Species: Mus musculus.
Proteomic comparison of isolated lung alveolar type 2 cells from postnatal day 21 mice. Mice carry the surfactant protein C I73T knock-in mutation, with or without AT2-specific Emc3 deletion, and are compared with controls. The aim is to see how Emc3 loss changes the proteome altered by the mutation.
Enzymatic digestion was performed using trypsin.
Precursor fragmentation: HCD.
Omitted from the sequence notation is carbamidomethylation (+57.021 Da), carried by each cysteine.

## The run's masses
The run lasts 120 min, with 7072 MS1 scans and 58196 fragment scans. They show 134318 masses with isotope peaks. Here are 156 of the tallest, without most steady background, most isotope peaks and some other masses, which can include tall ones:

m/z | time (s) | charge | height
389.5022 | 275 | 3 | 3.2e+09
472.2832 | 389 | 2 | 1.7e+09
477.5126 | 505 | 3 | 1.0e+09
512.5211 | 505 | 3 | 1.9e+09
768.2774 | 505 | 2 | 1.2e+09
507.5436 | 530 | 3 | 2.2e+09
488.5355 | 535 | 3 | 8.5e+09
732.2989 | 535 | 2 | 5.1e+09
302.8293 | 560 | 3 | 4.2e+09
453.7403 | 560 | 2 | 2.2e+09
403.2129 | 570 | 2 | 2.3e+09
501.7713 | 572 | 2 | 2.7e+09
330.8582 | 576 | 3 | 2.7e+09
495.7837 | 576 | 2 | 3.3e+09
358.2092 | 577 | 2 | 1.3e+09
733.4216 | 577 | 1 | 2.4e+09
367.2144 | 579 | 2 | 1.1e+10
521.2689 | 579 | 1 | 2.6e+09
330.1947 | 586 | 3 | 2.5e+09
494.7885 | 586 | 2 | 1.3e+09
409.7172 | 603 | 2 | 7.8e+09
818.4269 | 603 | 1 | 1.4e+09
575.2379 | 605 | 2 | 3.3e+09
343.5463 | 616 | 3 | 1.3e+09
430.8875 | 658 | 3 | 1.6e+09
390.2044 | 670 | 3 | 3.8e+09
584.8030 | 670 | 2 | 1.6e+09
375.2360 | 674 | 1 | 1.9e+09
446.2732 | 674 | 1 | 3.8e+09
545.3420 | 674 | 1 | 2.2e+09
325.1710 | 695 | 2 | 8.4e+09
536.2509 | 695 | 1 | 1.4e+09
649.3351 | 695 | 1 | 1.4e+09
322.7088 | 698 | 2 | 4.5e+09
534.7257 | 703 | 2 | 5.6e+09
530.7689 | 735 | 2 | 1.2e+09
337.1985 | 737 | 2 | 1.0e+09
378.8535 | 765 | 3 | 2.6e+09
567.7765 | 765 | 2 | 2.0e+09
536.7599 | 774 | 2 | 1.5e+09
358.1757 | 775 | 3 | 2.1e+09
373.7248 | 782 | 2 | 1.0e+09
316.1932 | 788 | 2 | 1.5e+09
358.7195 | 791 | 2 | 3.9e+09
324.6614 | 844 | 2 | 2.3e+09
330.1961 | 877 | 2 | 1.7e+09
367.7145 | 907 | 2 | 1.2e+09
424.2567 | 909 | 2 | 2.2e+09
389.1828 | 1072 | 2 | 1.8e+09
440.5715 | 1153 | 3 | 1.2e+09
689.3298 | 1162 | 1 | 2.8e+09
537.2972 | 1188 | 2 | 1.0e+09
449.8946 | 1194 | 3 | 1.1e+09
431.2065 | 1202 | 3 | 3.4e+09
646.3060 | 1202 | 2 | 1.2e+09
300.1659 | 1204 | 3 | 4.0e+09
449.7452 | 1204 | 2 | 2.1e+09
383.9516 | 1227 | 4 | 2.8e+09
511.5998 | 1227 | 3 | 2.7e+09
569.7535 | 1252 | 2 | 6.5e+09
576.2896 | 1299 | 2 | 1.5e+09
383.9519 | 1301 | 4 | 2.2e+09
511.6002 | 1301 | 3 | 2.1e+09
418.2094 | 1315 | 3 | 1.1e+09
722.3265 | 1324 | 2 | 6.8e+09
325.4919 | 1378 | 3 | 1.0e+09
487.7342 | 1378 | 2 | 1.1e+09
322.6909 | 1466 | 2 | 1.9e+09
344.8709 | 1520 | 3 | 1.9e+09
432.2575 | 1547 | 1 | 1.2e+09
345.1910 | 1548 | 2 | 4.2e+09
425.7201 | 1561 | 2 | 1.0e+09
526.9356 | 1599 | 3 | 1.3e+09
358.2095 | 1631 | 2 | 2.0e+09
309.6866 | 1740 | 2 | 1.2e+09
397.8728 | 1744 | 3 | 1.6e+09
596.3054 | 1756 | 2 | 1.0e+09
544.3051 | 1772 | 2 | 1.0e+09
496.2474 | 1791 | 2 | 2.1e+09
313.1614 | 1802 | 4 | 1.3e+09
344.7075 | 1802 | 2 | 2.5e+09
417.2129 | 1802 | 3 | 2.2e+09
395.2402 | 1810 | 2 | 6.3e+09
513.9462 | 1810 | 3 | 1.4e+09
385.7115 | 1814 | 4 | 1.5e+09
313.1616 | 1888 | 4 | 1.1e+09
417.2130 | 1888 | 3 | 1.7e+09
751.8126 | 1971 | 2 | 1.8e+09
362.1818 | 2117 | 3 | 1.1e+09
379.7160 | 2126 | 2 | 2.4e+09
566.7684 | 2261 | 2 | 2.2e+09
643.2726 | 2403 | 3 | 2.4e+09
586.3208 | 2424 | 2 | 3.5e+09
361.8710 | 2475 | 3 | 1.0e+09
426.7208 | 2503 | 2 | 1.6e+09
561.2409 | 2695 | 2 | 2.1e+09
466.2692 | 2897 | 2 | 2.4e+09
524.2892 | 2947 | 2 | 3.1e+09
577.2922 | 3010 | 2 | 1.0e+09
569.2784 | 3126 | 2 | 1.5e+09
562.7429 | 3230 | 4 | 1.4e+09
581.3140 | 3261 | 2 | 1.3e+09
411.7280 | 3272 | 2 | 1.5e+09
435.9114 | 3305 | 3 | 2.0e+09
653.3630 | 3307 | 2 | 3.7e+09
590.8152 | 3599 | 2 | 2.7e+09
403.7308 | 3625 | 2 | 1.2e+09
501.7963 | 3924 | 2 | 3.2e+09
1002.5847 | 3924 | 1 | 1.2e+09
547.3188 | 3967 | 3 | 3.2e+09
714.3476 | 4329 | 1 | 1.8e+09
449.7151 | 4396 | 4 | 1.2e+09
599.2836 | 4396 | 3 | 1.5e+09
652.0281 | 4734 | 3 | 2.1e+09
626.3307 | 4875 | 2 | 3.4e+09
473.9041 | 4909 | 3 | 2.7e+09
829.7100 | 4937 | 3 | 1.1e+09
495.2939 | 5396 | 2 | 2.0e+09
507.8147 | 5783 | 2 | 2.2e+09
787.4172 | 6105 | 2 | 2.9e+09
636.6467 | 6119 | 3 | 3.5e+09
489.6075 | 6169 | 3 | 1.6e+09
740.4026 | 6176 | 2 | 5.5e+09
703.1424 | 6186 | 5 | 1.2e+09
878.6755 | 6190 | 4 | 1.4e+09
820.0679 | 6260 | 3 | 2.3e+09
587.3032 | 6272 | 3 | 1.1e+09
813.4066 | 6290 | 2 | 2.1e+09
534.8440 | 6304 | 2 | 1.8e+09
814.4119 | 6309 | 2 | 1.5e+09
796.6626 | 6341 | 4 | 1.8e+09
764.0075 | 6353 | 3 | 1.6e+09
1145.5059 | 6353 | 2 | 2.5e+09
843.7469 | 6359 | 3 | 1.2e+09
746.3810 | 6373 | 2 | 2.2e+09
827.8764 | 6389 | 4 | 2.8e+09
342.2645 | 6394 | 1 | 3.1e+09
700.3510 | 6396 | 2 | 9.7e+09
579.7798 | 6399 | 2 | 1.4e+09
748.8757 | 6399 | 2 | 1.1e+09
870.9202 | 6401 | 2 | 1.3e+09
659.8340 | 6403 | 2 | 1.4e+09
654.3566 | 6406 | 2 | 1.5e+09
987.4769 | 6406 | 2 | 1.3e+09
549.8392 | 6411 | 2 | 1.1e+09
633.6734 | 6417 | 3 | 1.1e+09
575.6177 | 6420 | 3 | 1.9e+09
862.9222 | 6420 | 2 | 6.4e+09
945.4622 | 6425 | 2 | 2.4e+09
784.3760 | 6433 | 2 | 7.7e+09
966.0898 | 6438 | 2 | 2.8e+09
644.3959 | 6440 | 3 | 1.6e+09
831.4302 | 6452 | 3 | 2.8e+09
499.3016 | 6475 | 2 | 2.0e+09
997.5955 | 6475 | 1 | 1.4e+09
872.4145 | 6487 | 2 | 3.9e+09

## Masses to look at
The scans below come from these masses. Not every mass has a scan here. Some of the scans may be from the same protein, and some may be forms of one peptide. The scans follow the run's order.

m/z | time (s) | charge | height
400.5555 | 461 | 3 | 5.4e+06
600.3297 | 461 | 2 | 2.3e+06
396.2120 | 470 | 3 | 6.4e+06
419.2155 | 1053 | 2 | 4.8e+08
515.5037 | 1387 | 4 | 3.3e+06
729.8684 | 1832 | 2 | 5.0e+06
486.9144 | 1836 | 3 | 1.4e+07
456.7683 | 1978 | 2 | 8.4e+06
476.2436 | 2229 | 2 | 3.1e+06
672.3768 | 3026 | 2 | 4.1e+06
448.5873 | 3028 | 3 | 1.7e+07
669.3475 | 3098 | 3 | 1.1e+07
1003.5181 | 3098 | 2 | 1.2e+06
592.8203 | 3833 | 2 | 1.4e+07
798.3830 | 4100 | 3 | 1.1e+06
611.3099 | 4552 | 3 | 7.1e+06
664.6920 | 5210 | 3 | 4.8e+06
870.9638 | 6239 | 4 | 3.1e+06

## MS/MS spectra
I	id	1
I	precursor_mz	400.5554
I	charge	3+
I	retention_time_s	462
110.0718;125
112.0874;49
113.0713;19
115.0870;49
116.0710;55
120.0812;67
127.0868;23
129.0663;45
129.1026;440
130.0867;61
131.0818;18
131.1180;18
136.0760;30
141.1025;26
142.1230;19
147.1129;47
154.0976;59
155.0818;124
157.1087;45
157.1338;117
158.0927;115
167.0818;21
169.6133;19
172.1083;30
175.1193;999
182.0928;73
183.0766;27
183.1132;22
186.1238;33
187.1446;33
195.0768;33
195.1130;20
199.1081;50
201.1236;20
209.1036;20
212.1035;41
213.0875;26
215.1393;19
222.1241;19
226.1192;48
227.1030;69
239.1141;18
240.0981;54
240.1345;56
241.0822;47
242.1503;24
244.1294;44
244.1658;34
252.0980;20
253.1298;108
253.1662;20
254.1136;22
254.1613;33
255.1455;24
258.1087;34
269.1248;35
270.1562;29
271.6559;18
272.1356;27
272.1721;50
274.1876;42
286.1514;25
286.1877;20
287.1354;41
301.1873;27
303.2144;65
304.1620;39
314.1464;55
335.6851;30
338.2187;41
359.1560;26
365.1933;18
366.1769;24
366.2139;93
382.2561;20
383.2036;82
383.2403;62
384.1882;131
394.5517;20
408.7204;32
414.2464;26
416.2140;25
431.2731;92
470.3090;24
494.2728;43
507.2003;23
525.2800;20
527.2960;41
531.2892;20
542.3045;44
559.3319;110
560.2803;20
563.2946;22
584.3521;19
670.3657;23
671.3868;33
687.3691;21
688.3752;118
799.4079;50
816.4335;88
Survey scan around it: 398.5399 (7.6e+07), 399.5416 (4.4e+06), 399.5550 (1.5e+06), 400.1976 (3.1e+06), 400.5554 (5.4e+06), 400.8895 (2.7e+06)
Candidates, best first:
1) QAAIQEQQKR (confident)
Source protein: a variant or close relative of Centrosomal protein of 131 kDa (Cep131, Q62036)
Identified fragments:
| m/z | ion |
|---|---|
| 175.1193 | y1 |
| 303.2144 | y2 |
| 431.2731 | y3 |
| 559.3319 | y4 |
| 688.3752 | y5 |
| 816.4335 | y6 |
| 408.7204 | y6++ |
| 157.1087 | y1-H2O |
| 158.0927 | y1-NH3 |
| 286.1877 | y2-NH3 |
| 414.2464 | y3-NH3 |
| 542.3045 | y4-NH3 |
| 271.6559 | y4-NH3++ |
| 670.3657 | y5-H2O |
| 335.6851 | y5-H2O++ |
| 799.4079 | y6-NH3 |
| 527.2960 | y9-H2O++ |
| 182.0928 | b2-H2O |
| 183.0766 | b2-NH3 |
| 253.1298 | b3-H2O |
| 254.1136 | b3-NH3 |
| 366.2139 | b4-H2O |
| 494.2728 | b5-H2O |
| 172.1083 | a2 |
| 394.5517 | parent-H2O+++ |
| 240.0981 | internal QE-H2O |
| 242.1503 | internal IQ |
| 258.1087 | internal QE |
| 112.0874 | R-NH3 immonium |

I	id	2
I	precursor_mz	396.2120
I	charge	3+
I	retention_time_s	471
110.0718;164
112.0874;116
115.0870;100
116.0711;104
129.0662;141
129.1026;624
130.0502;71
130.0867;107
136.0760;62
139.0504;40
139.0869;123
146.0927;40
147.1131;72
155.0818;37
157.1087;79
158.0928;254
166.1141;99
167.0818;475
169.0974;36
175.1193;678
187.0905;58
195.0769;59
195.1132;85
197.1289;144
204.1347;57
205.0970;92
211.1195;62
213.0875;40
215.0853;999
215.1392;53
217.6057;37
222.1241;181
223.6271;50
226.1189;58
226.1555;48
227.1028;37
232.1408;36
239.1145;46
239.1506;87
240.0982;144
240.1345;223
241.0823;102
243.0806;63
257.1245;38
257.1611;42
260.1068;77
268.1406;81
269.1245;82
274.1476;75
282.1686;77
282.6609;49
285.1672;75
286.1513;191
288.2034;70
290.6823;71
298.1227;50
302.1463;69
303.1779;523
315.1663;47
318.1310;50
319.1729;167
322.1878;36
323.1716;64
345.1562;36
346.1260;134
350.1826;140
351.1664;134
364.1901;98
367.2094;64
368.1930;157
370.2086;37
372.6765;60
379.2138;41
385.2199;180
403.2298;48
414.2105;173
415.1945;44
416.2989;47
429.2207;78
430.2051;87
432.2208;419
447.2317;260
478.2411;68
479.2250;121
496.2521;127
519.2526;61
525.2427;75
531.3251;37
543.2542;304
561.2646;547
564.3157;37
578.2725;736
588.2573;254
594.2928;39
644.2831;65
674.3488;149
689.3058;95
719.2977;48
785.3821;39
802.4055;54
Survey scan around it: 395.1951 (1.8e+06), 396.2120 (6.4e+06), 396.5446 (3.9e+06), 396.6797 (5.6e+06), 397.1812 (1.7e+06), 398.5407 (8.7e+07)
Candidates, best first:
1) QKQQLEEQR (confident)
Source protein: Caldesmon 1 (Cald1, E9QA15)
Identified fragments:
| m/z | ion |
|---|---|
| 175.1193 | y1 |
| 303.1779 | y2 |
| 432.2208 | y3 |
| 561.2646 | y4 |
| 674.3488 | y5 |
| 802.4055 | y6 |
| 268.1406 | y6+++ |
| 257.1611 | b2 |
| 385.2199 | b3 |
| 157.1087 | y1-H2O |
| 158.0928 | y1-NH3 |
| 285.1672 | y2-H2O |
| 286.1513 | y2-NH3 |
| 414.2105 | y3-H2O |
| 415.1945 | y3-NH3 |
| 543.2542 | y4-H2O |
| 785.3821 | y6-NH3 |
| 239.1506 | b2-H2O |
| 240.1345 | b2-NH3 |
| 367.2094 | b3-H2O |
| 368.1930 | b3-NH3 |
| 496.2521 | b4-NH3 |
| 370.2086 | internal QQL |
| 112.0874 | R-NH3 immonium |

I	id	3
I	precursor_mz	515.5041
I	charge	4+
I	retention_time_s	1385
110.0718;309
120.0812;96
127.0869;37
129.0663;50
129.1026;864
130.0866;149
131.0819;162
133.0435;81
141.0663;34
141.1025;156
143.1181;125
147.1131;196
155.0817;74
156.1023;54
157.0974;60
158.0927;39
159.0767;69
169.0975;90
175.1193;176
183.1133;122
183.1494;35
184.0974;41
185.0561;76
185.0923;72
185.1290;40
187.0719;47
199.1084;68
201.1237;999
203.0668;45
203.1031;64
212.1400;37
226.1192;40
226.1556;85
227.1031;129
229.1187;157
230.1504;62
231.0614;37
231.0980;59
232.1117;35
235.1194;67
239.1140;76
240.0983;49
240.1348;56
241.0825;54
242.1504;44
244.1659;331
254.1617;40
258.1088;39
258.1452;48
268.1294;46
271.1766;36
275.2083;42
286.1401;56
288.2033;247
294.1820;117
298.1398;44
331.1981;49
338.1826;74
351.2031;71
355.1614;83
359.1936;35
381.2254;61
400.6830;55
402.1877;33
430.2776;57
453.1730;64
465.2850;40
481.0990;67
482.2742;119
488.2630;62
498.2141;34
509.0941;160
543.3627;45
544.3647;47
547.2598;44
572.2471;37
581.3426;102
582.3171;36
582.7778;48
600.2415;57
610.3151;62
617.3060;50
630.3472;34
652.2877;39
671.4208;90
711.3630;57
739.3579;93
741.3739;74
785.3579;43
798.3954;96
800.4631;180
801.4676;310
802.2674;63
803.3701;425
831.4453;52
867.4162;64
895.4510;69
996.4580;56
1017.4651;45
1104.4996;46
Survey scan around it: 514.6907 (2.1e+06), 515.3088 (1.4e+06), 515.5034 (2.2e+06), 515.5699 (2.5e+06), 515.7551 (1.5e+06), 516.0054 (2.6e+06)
Candidates, best first:
1) APEQPRPMQEPGCVTHPK (confident)
Source protein: Centrosomal protein of 131 kDa (Cep131, Q62036)
Identified fragments:
| m/z | ion |
|---|---|
| 147.1131 | y1 |
| 244.1659 | y2 |
| 381.2254 | y3 |
| 482.2742 | y4 |
| 581.3426 | y5 |
| 741.3739 | y6 |
| 798.3954 | y7 |
| 895.4510 | y8 |
| 169.0975 | b2 |
| 298.1398 | b3 |
| 582.7778 | b10++ |
| 129.1026 | y1-H2O |
| 130.0866 | y1-NH3 |
| 226.1556 | y2-H2O |
| 141.1025 | a2 |
| 110.0718 | H immonium |
| 133.0435 | C(cam) immonium |

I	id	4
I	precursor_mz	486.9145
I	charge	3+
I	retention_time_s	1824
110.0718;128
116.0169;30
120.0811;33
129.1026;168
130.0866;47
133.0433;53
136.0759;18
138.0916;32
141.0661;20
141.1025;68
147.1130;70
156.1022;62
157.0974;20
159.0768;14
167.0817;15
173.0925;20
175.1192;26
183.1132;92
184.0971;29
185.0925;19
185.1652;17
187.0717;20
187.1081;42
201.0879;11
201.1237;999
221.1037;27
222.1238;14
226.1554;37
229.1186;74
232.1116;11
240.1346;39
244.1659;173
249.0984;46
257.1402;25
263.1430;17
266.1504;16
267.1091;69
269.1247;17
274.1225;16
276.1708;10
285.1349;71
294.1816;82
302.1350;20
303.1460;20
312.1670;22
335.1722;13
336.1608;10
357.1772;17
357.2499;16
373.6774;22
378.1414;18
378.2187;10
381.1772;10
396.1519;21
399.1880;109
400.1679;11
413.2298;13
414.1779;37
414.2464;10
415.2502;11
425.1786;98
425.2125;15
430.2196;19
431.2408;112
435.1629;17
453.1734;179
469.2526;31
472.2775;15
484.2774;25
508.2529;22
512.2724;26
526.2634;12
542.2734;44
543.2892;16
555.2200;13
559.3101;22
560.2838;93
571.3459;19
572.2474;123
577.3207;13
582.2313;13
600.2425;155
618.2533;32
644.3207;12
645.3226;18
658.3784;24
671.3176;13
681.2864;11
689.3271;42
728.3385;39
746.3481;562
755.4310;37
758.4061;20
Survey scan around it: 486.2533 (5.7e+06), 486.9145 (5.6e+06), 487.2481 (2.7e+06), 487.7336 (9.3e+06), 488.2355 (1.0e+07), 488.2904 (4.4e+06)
Candidates, best first:
1) EKQGTCPSVDIPK (fairly confident)
Source protein: WAP four-disulfide core domain protein 2 (Wfdc2, Q9DAU7)
Identified fragments:
| m/z | ion |
|---|---|
| 147.1130 | y1 |
| 244.1659 | y2 |
| 357.2499 | y3 |
| 472.2775 | y4 |
| 571.3459 | y5 |
| 658.3784 | y6 |
| 755.4310 | y7 |
| 378.2187 | y7++ |
| 129.1026 | y1-H2O |
| 130.0866 | y1-NH3 |
| 226.1554 | y2-H2O |
| 240.1346 | b2-H2O |
| 185.0925 | b3-NH3++ |
| 425.2125 | b4-H2O |
| 526.2634 | b5-H2O |
| 133.0433 | C(cam) immonium |
Another precursor seems to contribute: DLGEEHFK [z=2] - b2 229.1186, y2 294.1816, y3 431.2408, y4 560.2838, b6 681.2864, y5 689.3271, y6 746.3481

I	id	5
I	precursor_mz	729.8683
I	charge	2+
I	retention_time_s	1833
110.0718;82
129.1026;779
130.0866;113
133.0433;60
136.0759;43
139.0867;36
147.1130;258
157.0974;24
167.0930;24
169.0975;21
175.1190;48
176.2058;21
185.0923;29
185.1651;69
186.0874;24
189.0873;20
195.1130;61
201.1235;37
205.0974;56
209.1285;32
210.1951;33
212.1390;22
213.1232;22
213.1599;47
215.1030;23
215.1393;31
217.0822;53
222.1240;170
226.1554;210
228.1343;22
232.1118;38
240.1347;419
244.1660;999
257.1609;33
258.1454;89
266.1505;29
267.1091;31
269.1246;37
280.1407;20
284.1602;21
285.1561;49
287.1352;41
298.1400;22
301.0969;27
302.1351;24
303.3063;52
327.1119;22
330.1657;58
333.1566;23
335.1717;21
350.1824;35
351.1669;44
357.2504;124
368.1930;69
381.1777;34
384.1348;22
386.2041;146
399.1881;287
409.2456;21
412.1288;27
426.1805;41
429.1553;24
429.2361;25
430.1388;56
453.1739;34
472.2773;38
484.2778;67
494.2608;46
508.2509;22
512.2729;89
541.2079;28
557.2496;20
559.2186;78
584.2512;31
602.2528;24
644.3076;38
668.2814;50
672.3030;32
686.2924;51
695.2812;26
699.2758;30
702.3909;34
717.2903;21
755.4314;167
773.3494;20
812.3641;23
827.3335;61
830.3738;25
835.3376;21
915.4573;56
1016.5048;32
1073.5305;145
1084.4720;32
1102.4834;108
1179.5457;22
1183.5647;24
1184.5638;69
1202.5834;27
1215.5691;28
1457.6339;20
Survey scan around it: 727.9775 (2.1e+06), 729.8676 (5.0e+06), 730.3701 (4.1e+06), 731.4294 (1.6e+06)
The same neutral mass as scan 4, at another charge and at about the same time. Shared peaks include that scan's y1, y2, y3, y4 and y7.
Candidates, best first:
1) EKQGTCPSVDIPK (confident)
Source protein: WAP four-disulfide core domain protein 2 (Wfdc2, Q9DAU7)
Identified fragments:
| m/z | ion |
|---|---|
| 147.1130 | y1 |
| 244.1660 | y2 |
| 357.2504 | y3 |
| 472.2773 | y4 |
| 755.4314 | y7 |
| 915.4573 | y8 |
| 1016.5048 | y9 |
| 1073.5305 | y10 |
| 258.1454 | b2 |
| 386.2041 | b3 |
| 1102.4834 | b10 |
| 1215.5691 | b11 |
| 129.1026 | y1-H2O |
| 130.0866 | y1-NH3 |
| 226.1554 | y2-H2O |
| 1184.5638 | y11-NH3 |
| 240.1347 | b2-H2O |
| 368.1930 | b3-H2O |
| 686.2924 | b6-H2O |
| 1084.4720 | b10-H2O |
| 157.0974 | internal PS-CO |
| 185.0923 | internal PS |
| 186.0874 | internal QG |
| 215.1030 | internal VD |
| 257.1609 | internal KQ |
| 266.1505 | internal PSV-H2O |
| 269.1246 | internal QGT-H2O |
| 284.1602 | internal PSV |
| 287.1352 | internal QGT |
| 302.1351 | internal SVD |
| 399.1881 | internal PSVD |
| 512.2729 | internal PSVDI |
| 133.0433 | C(cam) immonium |

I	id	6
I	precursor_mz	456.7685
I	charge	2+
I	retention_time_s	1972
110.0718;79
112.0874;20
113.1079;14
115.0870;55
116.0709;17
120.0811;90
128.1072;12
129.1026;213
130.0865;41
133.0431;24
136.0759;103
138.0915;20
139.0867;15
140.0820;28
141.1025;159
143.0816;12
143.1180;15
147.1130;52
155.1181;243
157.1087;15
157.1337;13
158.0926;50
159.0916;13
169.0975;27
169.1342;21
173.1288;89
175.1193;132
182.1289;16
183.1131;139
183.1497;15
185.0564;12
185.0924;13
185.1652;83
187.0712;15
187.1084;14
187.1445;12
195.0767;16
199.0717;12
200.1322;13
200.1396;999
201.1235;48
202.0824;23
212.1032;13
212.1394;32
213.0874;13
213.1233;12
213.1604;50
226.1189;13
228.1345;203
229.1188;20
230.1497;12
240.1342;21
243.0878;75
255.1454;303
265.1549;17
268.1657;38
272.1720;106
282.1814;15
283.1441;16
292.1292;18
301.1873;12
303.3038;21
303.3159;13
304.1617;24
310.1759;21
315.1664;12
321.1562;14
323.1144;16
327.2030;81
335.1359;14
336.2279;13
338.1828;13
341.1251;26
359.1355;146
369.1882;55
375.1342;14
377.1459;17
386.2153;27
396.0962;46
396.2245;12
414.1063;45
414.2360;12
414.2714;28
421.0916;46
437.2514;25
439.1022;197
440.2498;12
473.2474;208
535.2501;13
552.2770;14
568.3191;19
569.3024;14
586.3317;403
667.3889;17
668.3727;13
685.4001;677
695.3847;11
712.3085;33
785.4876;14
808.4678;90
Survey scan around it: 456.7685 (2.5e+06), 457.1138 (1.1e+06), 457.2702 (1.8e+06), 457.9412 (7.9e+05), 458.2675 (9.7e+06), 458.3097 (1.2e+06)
Candidates, best first:
1) NIVLSNPR (confident)
Source protein: Enoyl-CoA hydratase domain-containing protein 3, mitochondrial (Echdc3, Q9D7J9)
Identified fragments:
| m/z | ion |
|---|---|
| 175.1193 | y1 |
| 272.1720 | y2 |
| 386.2153 | y3 |
| 473.2474 | y4 |
| 586.3317 | y5 |
| 685.4001 | y6 |
| 228.1345 | b2 |
| 327.2030 | b3 |
| 157.1087 | y1-H2O |
| 158.0926 | y1-NH3 |
| 255.1454 | y2-NH3 |
| 369.1882 | y3-NH3 |
| 568.3191 | y5-H2O |
| 569.3024 | y5-NH3 |
| 667.3889 | y6-H2O |
| 668.3727 | y6-NH3 |
| 310.1759 | b3-NH3 |
| 200.1396 | a2 |
| 173.1288 | internal LS-CO |
| 183.1131 | internal LS-H2O |
| 185.1652 | internal IV-CO |
| 201.1235 | internal LS |
| 202.0824 | internal SN |
| 212.1032 | internal NP |
| 213.1604 | internal IV |
| 315.1664 | internal LSN |
| 414.2360 | internal VLSN |
| 112.0874 | R-NH3 immonium |

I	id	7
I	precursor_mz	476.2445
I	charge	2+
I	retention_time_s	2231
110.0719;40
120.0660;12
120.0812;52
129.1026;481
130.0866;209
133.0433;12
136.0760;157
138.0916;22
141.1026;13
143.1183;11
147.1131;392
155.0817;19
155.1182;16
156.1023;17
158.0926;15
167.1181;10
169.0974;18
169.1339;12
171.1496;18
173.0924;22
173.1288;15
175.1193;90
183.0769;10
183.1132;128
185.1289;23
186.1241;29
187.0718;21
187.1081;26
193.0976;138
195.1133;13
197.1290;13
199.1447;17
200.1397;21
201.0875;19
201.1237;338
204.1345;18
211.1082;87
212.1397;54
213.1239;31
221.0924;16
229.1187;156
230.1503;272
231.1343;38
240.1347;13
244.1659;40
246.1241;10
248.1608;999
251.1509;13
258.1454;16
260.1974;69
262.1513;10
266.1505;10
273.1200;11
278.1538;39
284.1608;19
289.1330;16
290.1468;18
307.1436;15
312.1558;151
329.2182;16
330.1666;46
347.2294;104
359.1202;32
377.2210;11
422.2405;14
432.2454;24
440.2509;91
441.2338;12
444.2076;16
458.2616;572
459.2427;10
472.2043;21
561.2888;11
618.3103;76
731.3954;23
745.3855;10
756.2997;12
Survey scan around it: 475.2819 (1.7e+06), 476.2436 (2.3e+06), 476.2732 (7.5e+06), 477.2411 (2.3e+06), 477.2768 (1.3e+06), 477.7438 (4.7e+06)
Candidates, best first:
1) GYIGEGDIK (confident)
Source protein: Acyl-coenzyme A thioesterase 8 (Acot8, P58137)
Identified fragments:
| m/z | ion |
|---|---|
| 147.1131 | y1 |
| 260.1974 | y2 |
| 432.2454 | y4 |
| 561.2888 | y5 |
| 618.3103 | y6 |
| 731.3954 | y7 |
| 221.0924 | b2 |
| 129.1026 | y1-H2O |
| 130.0866 | y1-NH3 |
| 193.0976 | a2 |
| 136.0760 | Y immonium |

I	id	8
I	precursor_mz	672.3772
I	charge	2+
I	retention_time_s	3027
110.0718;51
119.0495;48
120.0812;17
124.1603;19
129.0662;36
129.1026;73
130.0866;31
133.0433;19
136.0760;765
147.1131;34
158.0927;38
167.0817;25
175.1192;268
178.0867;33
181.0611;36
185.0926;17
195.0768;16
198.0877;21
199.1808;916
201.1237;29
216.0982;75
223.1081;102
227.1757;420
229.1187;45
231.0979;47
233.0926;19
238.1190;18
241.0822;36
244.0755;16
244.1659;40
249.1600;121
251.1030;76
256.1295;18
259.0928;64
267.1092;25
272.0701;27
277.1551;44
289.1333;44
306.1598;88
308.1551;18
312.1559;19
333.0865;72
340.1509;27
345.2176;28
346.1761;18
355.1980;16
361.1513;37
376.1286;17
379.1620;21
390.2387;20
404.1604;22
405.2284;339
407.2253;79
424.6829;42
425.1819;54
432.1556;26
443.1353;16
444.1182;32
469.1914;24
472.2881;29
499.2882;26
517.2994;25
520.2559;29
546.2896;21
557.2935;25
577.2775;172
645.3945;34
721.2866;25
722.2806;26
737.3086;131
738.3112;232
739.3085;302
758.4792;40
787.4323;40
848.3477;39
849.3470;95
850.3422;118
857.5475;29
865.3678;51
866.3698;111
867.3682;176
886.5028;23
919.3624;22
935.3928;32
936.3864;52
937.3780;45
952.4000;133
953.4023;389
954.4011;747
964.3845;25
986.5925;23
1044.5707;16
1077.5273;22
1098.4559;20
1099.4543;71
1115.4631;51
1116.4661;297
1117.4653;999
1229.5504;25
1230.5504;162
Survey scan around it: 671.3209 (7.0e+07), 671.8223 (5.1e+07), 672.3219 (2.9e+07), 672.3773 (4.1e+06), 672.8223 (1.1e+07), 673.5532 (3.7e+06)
Candidates, best first:
1) EEVEVLKEQIK (fairly confident)
Source protein: TSC22 domain family protein 1 (Tsc22d1, P62500) (or a close relative)
Identified fragments:
| m/z | ion |
|---|---|
| 147.1131 | y1 |
| 517.2994 | y4 |
| 645.3945 | y5 |
| 758.4792 | y6 |
| 857.5475 | y7 |
| 986.5925 | y8 |
| 259.0928 | b2 |
| 129.1026 | y1-H2O |
| 130.0866 | y1-NH3 |
| 499.2882 | y4-H2O |
| 241.0822 | b2-H2O |
| 340.1509 | b3-H2O |
| 469.1914 | b4-H2O |
| 405.2284 | b7-H2O++ |
| 231.0979 | a2 |
Another precursor seems to contribute: ILYSQCGDVMR [z=2] - y1 175.1192, b2 227.1757, y2 306.1598, b3 390.2387, y4 520.2559, y5 577.2775, y6 737.3086, y7 865.3678, y8 952.4000, y9 1115.4631

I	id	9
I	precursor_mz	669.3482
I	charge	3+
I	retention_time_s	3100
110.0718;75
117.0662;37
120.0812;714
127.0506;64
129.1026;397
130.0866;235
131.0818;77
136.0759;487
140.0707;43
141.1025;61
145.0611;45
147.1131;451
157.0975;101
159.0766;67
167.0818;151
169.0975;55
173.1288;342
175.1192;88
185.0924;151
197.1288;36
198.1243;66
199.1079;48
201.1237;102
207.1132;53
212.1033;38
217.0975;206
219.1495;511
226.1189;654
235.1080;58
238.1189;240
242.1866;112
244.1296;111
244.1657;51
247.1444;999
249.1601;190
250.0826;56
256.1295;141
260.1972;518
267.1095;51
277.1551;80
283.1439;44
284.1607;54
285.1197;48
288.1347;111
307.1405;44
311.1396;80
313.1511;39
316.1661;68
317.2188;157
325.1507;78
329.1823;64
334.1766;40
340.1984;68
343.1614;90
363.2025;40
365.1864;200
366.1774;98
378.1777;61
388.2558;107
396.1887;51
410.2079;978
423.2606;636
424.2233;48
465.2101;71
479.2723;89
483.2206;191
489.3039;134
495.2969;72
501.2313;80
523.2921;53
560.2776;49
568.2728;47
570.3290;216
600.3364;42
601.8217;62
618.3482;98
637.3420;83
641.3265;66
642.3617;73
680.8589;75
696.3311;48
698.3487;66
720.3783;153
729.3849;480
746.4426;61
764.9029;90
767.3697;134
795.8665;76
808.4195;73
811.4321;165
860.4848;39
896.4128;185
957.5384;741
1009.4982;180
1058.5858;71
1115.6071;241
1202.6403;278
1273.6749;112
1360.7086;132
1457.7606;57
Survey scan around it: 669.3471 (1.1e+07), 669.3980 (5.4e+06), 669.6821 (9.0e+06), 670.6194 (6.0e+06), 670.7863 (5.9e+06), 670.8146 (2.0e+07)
Candidates, best first:
1) GSVFSAPSASGTPNKETAGLK (confident)
Source protein: Caldesmon 1 (Cald1, E9QA15)
Identified fragments:
| m/z | ion |
|---|---|
| 147.1131 | y1 |
| 260.1972 | y2 |
| 317.2188 | y3 |
| 388.2558 | y4 |
| 489.3039 | y5 |
| 618.3482 | y6 |
| 746.4426 | y7 |
| 860.4848 | y8 |
| 957.5384 | y9 |
| 479.2723 | y9++ |
| 1058.5858 | y10 |
| 1115.6071 | y11 |
| 1202.6403 | y12 |
| 601.8217 | y12++ |
| 1273.6749 | y13 |
| 637.3420 | y13++ |
| 1360.7086 | y14 |
| 680.8589 | y14++ |
| 1457.7606 | y15 |
| 729.3849 | y15++ |
| 764.9029 | y16++ |
| 808.4195 | y17++ |
| 145.0611 | b2 |
| 244.1296 | b3 |
| 129.1026 | y1-H2O |
| 130.0866 | y1-NH3 |
| 242.1866 | y2-H2O |
| 600.3364 | y6-H2O |
| 720.3783 | y15-H2O++ |
| 127.0506 | b2-H2O |
| 226.1189 | b3-H2O |
| 117.0662 | a2 |
| 238.1189 | internal SAP-H2O |
| 256.1295 | internal SAP |
| 313.1511 | internal TPN |
| 316.1661 | internal SVF-H2O |
| 334.1766 | internal SVF |
| 340.1984 | internal PNK |
| 343.1614 | internal SAPS |
| 501.2313 | internal PSASGT |
| 641.3265 | internal PNKETA |
| 120.0812 | F immonium |

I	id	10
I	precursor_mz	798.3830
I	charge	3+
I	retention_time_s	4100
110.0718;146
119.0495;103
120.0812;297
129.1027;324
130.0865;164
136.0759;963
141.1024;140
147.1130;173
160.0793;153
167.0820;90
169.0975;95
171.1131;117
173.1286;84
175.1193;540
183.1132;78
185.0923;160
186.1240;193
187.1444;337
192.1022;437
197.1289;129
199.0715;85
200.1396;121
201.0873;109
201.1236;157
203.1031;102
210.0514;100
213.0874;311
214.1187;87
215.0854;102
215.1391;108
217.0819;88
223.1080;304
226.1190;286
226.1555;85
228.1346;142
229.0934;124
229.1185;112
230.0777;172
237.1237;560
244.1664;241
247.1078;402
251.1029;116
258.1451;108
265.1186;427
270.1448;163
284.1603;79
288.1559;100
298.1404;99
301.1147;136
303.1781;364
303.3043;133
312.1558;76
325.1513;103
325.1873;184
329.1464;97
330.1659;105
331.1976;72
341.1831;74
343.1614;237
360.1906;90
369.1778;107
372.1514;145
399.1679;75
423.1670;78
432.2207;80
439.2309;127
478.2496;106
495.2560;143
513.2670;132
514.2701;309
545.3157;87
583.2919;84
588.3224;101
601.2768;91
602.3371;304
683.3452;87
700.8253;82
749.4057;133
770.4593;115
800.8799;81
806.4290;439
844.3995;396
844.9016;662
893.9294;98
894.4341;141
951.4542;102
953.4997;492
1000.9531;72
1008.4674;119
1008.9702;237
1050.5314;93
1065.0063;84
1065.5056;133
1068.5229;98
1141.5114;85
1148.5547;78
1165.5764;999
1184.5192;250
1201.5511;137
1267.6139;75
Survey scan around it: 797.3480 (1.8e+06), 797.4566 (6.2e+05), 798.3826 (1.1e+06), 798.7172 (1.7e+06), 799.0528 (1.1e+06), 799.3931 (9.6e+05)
Candidates, best first:
1) YTIDNVSSLAQPEEEEREQR (confident)
Source protein: Tectonic-like complex member MKS1 (Mks1, Q5SW45)
Identified fragments:
| m/z | ion |
|---|---|
| 175.1193 | y1 |
| 303.1781 | y2 |
| 432.2207 | y3 |
| 588.3224 | y4 |
| 1201.5511 | y9 |
| 601.2768 | y9++ |
| 700.8253 | y11++ |
| 800.8799 | y13++ |
| 844.3995 | y14++ |
| 893.9294 | y15++ |
| 1008.4674 | y17++ |
| 1065.0063 | y18++ |
| 265.1186 | b2 |
| 1184.5192 | y9-NH3 |
| 247.1078 | b2-H2O |
| 360.1906 | b3-H2O |
| 237.1237 | a2 |
| 270.1448 | internal SSL-H2O |
| 288.1559 | internal SSL |
| 312.1558 | internal TID-H2O |
| 329.1464 | internal DNV |
| 330.1659 | internal TID |
| 343.1614 | internal IDN |
| 136.0759 | Y immonium |
| 844.9016 | y14++ 13C |
| 894.4341 | y15++ 13C |
| 1008.9702 | y17++ 13C |
| 1065.5056 | y18++ 13C |

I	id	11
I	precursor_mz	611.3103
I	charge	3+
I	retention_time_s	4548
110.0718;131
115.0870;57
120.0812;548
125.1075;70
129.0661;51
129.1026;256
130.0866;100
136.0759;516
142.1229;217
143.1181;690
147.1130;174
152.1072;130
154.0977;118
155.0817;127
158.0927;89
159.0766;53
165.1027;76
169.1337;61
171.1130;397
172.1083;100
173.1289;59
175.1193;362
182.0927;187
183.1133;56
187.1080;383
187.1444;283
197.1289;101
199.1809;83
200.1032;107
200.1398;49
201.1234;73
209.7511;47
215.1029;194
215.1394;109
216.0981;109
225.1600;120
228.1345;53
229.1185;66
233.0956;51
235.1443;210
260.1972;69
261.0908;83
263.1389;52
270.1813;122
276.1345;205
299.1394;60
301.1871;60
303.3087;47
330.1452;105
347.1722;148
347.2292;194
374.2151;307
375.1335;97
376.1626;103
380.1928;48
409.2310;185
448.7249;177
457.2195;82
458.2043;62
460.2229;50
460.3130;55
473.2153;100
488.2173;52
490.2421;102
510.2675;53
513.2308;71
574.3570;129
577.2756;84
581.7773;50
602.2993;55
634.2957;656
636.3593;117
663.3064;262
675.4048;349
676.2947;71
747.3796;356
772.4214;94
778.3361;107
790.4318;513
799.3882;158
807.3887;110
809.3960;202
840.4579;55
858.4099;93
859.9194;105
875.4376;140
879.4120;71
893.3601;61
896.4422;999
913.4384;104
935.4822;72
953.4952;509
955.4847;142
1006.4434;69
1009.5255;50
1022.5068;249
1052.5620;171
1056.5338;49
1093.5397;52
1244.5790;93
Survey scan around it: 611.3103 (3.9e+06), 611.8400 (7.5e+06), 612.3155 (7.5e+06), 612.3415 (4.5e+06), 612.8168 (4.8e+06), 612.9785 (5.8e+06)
Candidates, best first:
1) LTGGLLDRLDDSSDQAR (fairly confident)
Source protein: Ankyrin-3 (Ank3, G5E8K5)
Identified fragments:
| m/z | ion |
|---|---|
| 175.1193 | y1 |
| 374.2151 | y3 |
| 663.3064 | y6 |
| 778.3361 | y7 |
| 893.3601 | y8 |
| 1006.4434 | y9 |
| 581.7773 | y10++ |
| 809.3960 | y15++ |
| 859.9194 | y16++ |
| 215.1394 | b2 |
| 158.0927 | y1-NH3 |
| 197.1289 | b2-H2O |
| 187.1444 | a2 |

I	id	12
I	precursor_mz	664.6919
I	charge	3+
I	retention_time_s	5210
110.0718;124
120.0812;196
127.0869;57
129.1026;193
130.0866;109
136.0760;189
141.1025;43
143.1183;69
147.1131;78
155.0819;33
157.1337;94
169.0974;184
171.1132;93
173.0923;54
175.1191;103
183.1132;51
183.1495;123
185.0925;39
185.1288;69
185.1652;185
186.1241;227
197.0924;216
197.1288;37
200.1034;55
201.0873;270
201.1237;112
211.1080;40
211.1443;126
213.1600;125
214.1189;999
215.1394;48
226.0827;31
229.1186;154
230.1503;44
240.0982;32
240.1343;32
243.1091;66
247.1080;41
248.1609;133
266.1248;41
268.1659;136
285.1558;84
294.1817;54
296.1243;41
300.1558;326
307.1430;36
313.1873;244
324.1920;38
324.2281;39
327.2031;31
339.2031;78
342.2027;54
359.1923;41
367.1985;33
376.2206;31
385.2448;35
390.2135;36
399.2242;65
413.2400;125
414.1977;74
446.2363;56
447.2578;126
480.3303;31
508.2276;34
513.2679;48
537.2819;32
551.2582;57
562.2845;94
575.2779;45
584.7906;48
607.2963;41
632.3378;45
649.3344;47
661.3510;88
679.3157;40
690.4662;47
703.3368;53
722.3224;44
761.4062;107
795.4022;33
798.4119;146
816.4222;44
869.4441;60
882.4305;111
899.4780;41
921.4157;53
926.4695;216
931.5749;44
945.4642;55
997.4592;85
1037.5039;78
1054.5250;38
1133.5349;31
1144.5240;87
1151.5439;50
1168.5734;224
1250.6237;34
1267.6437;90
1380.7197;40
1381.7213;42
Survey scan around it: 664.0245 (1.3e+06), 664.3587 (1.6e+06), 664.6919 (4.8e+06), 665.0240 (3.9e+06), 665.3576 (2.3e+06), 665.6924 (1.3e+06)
Candidates, best first:
1) VNVAEVLVNQGAHVDAQTK (confident)
Source protein: Ankyrin-3 (Ank3, G5E8K5)
Identified fragments:
| m/z | ion |
|---|---|
| 147.1131 | y1 |
| 248.1609 | y2 |
| 376.2206 | y3 |
| 447.2578 | y4 |
| 562.2845 | y5 |
| 661.3510 | y6 |
| 798.4119 | y7 |
| 869.4441 | y8 |
| 926.4695 | y9 |
| 1054.5250 | y10 |
| 1168.5734 | y11 |
| 584.7906 | y11++ |
| 1267.6437 | y12 |
| 1380.7197 | y13 |
| 214.1189 | b2 |
| 313.1873 | b3 |
| 513.2679 | b5 |
| 129.1026 | y1-H2O |
| 130.0866 | y1-NH3 |
| 230.1503 | y2-H2O |
| 359.1923 | y3-NH3 |
| 1037.5039 | y10-NH3 |
| 1151.5439 | y11-NH3 |
| 1250.6237 | y12-NH3 |
| 197.0924 | b2-NH3 |
| 367.1985 | b4-NH3 |
| 186.1241 | a2 |
| 266.1248 | internal GAH |
| 285.1558 | internal NVA |
| 300.1558 | internal VAE |
| 324.1920 | internal EVL-H2O |
| 327.2031 | internal LVN |
| 342.2027 | internal EVL |
| 399.2242 | internal VAEV |
| 413.2400 | internal AEVL |
| 414.1977 | internal NVAE |
| 110.0718 | H immonium |
| 1381.7213 | y13 13C |
Another precursor seems to contribute: ALFDSYTNLER [z=2] - y1 175.1191, b2 185.1288, y5 632.3378, y6 795.4022, y7 882.4305, y8 997.4592, y9 1144.5240

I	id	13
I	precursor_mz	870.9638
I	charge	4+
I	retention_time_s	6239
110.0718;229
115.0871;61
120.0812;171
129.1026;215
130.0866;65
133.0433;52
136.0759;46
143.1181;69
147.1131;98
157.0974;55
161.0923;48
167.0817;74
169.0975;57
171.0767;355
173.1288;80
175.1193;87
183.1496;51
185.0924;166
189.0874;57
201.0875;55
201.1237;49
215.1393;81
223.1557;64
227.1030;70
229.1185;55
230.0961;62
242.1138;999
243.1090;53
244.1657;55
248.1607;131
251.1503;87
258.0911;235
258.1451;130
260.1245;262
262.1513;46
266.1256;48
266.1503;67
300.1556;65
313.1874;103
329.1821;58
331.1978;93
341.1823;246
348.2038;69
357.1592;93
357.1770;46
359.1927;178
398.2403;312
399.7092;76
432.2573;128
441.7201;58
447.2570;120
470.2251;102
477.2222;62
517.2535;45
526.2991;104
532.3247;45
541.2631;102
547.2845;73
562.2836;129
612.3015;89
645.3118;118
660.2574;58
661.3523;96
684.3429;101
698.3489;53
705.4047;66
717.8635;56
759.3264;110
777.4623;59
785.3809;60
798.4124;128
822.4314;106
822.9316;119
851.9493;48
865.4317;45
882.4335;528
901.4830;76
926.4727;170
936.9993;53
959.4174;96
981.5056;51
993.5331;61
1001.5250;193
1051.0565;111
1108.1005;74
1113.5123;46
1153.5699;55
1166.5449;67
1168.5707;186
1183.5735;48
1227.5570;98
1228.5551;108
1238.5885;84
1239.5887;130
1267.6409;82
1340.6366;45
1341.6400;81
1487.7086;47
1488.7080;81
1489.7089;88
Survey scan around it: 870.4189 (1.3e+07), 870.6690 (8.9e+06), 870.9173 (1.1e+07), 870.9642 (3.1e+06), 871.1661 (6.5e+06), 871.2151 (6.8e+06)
Against scan 12, the neutral mass is about 1488.77 Da heavier. The peaks in common include that scan's y2, y4, y5, y6, y7, y9, y11 and y12.
Candidates, best first:
1) SGLTPLHLAAQEDRVNVAEVLVNQGAHVDAQTK (confident)
Source protein: Ankyrin-3 (Ank3, G5E8K5)
Identified fragments:
| m/z | ion |
|---|---|
| 147.1131 | y1 |
| 248.1607 | y2 |
| 447.2570 | y4 |
| 562.2836 | y5 |
| 661.3523 | y6 |
| 798.4124 | y7 |
| 399.7092 | y7++ |
| 926.4727 | y9 |
| 1168.5707 | y11 |
| 1267.6409 | y12 |
| 258.1451 | b3 |
| 359.1927 | b4 |
| 851.9493 | b16++ |
| 901.4830 | b17++ |
| 936.9993 | b18++ |
| 1001.5250 | b19++ |
| 1051.0565 | b20++ |
| 129.1026 | y1-H2O |
| 130.0866 | y1-NH3 |
| 341.1823 | b4-H2O |
| 331.1978 | a4 |
| 266.1256 | internal GAH |
| 300.1556 | internal VAE |
| 313.1874 | internal VNV |
| 348.2038 | internal PLH |
| 532.3247 | internal PLHLA |
| 110.0718 | H immonium |

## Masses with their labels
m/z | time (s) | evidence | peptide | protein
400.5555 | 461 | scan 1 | QAAIQEQQKR | a variant or close relative of Cep131
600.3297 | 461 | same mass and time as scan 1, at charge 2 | QAAIQEQQKR | a variant or close relative of Cep131
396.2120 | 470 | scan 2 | QKQQLEEQR | Cald1
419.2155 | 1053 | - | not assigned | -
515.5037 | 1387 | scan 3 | APEQPRPMQEPGCVTHPK | Cep131
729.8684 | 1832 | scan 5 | EKQGTCPSVDIPK | Wfdc2
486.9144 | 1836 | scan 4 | EKQGTCPSVDIPK | Wfdc2
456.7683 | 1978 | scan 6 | NIVLSNPR | Echdc3
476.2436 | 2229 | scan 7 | GYIGEGDIK | Acot8
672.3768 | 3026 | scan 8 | EEVEVLKEQIK | Tsc22d1 (or a close relative)
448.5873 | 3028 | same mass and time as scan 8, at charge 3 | EEVEVLKEQIK | Tsc22d1 (or a close relative)
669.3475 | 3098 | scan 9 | GSVFSAPSASGTPNKETAGLK | Cald1
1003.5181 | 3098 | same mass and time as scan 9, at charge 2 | GSVFSAPSASGTPNKETAGLK | Cald1
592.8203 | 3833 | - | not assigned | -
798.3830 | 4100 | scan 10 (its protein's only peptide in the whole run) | YTIDNVSSLAQPEEEEREQR | Mks1 (rests on one peptide)
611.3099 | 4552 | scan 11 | LTGGLLDRLDDSSDQAR | Ank3
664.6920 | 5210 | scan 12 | VNVAEVLVNQGAHVDAQTK | Ank3
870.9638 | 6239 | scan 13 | SGLTPLHLAAQEDRVNVAEVLVNQGAHVDAQTK | Ank3

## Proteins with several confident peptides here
- Scans 1 and 3: 2 peptides of Centrosomal protein of 131 kDa (Cep131, Q62036) or of its close relatives.
- Scans 2 and 9: 2 peptides of Caldesmon 1 (Cald1, E9QA15). These scans cover residues 365-373 and 694-714 of its 768 residues.
- Scans 11, 12 and 13: 3 peptides of Ankyrin-3 (Ank3, G5E8K5). These scans cover residues 679-711 and 1802-1818 of its 1961 residues.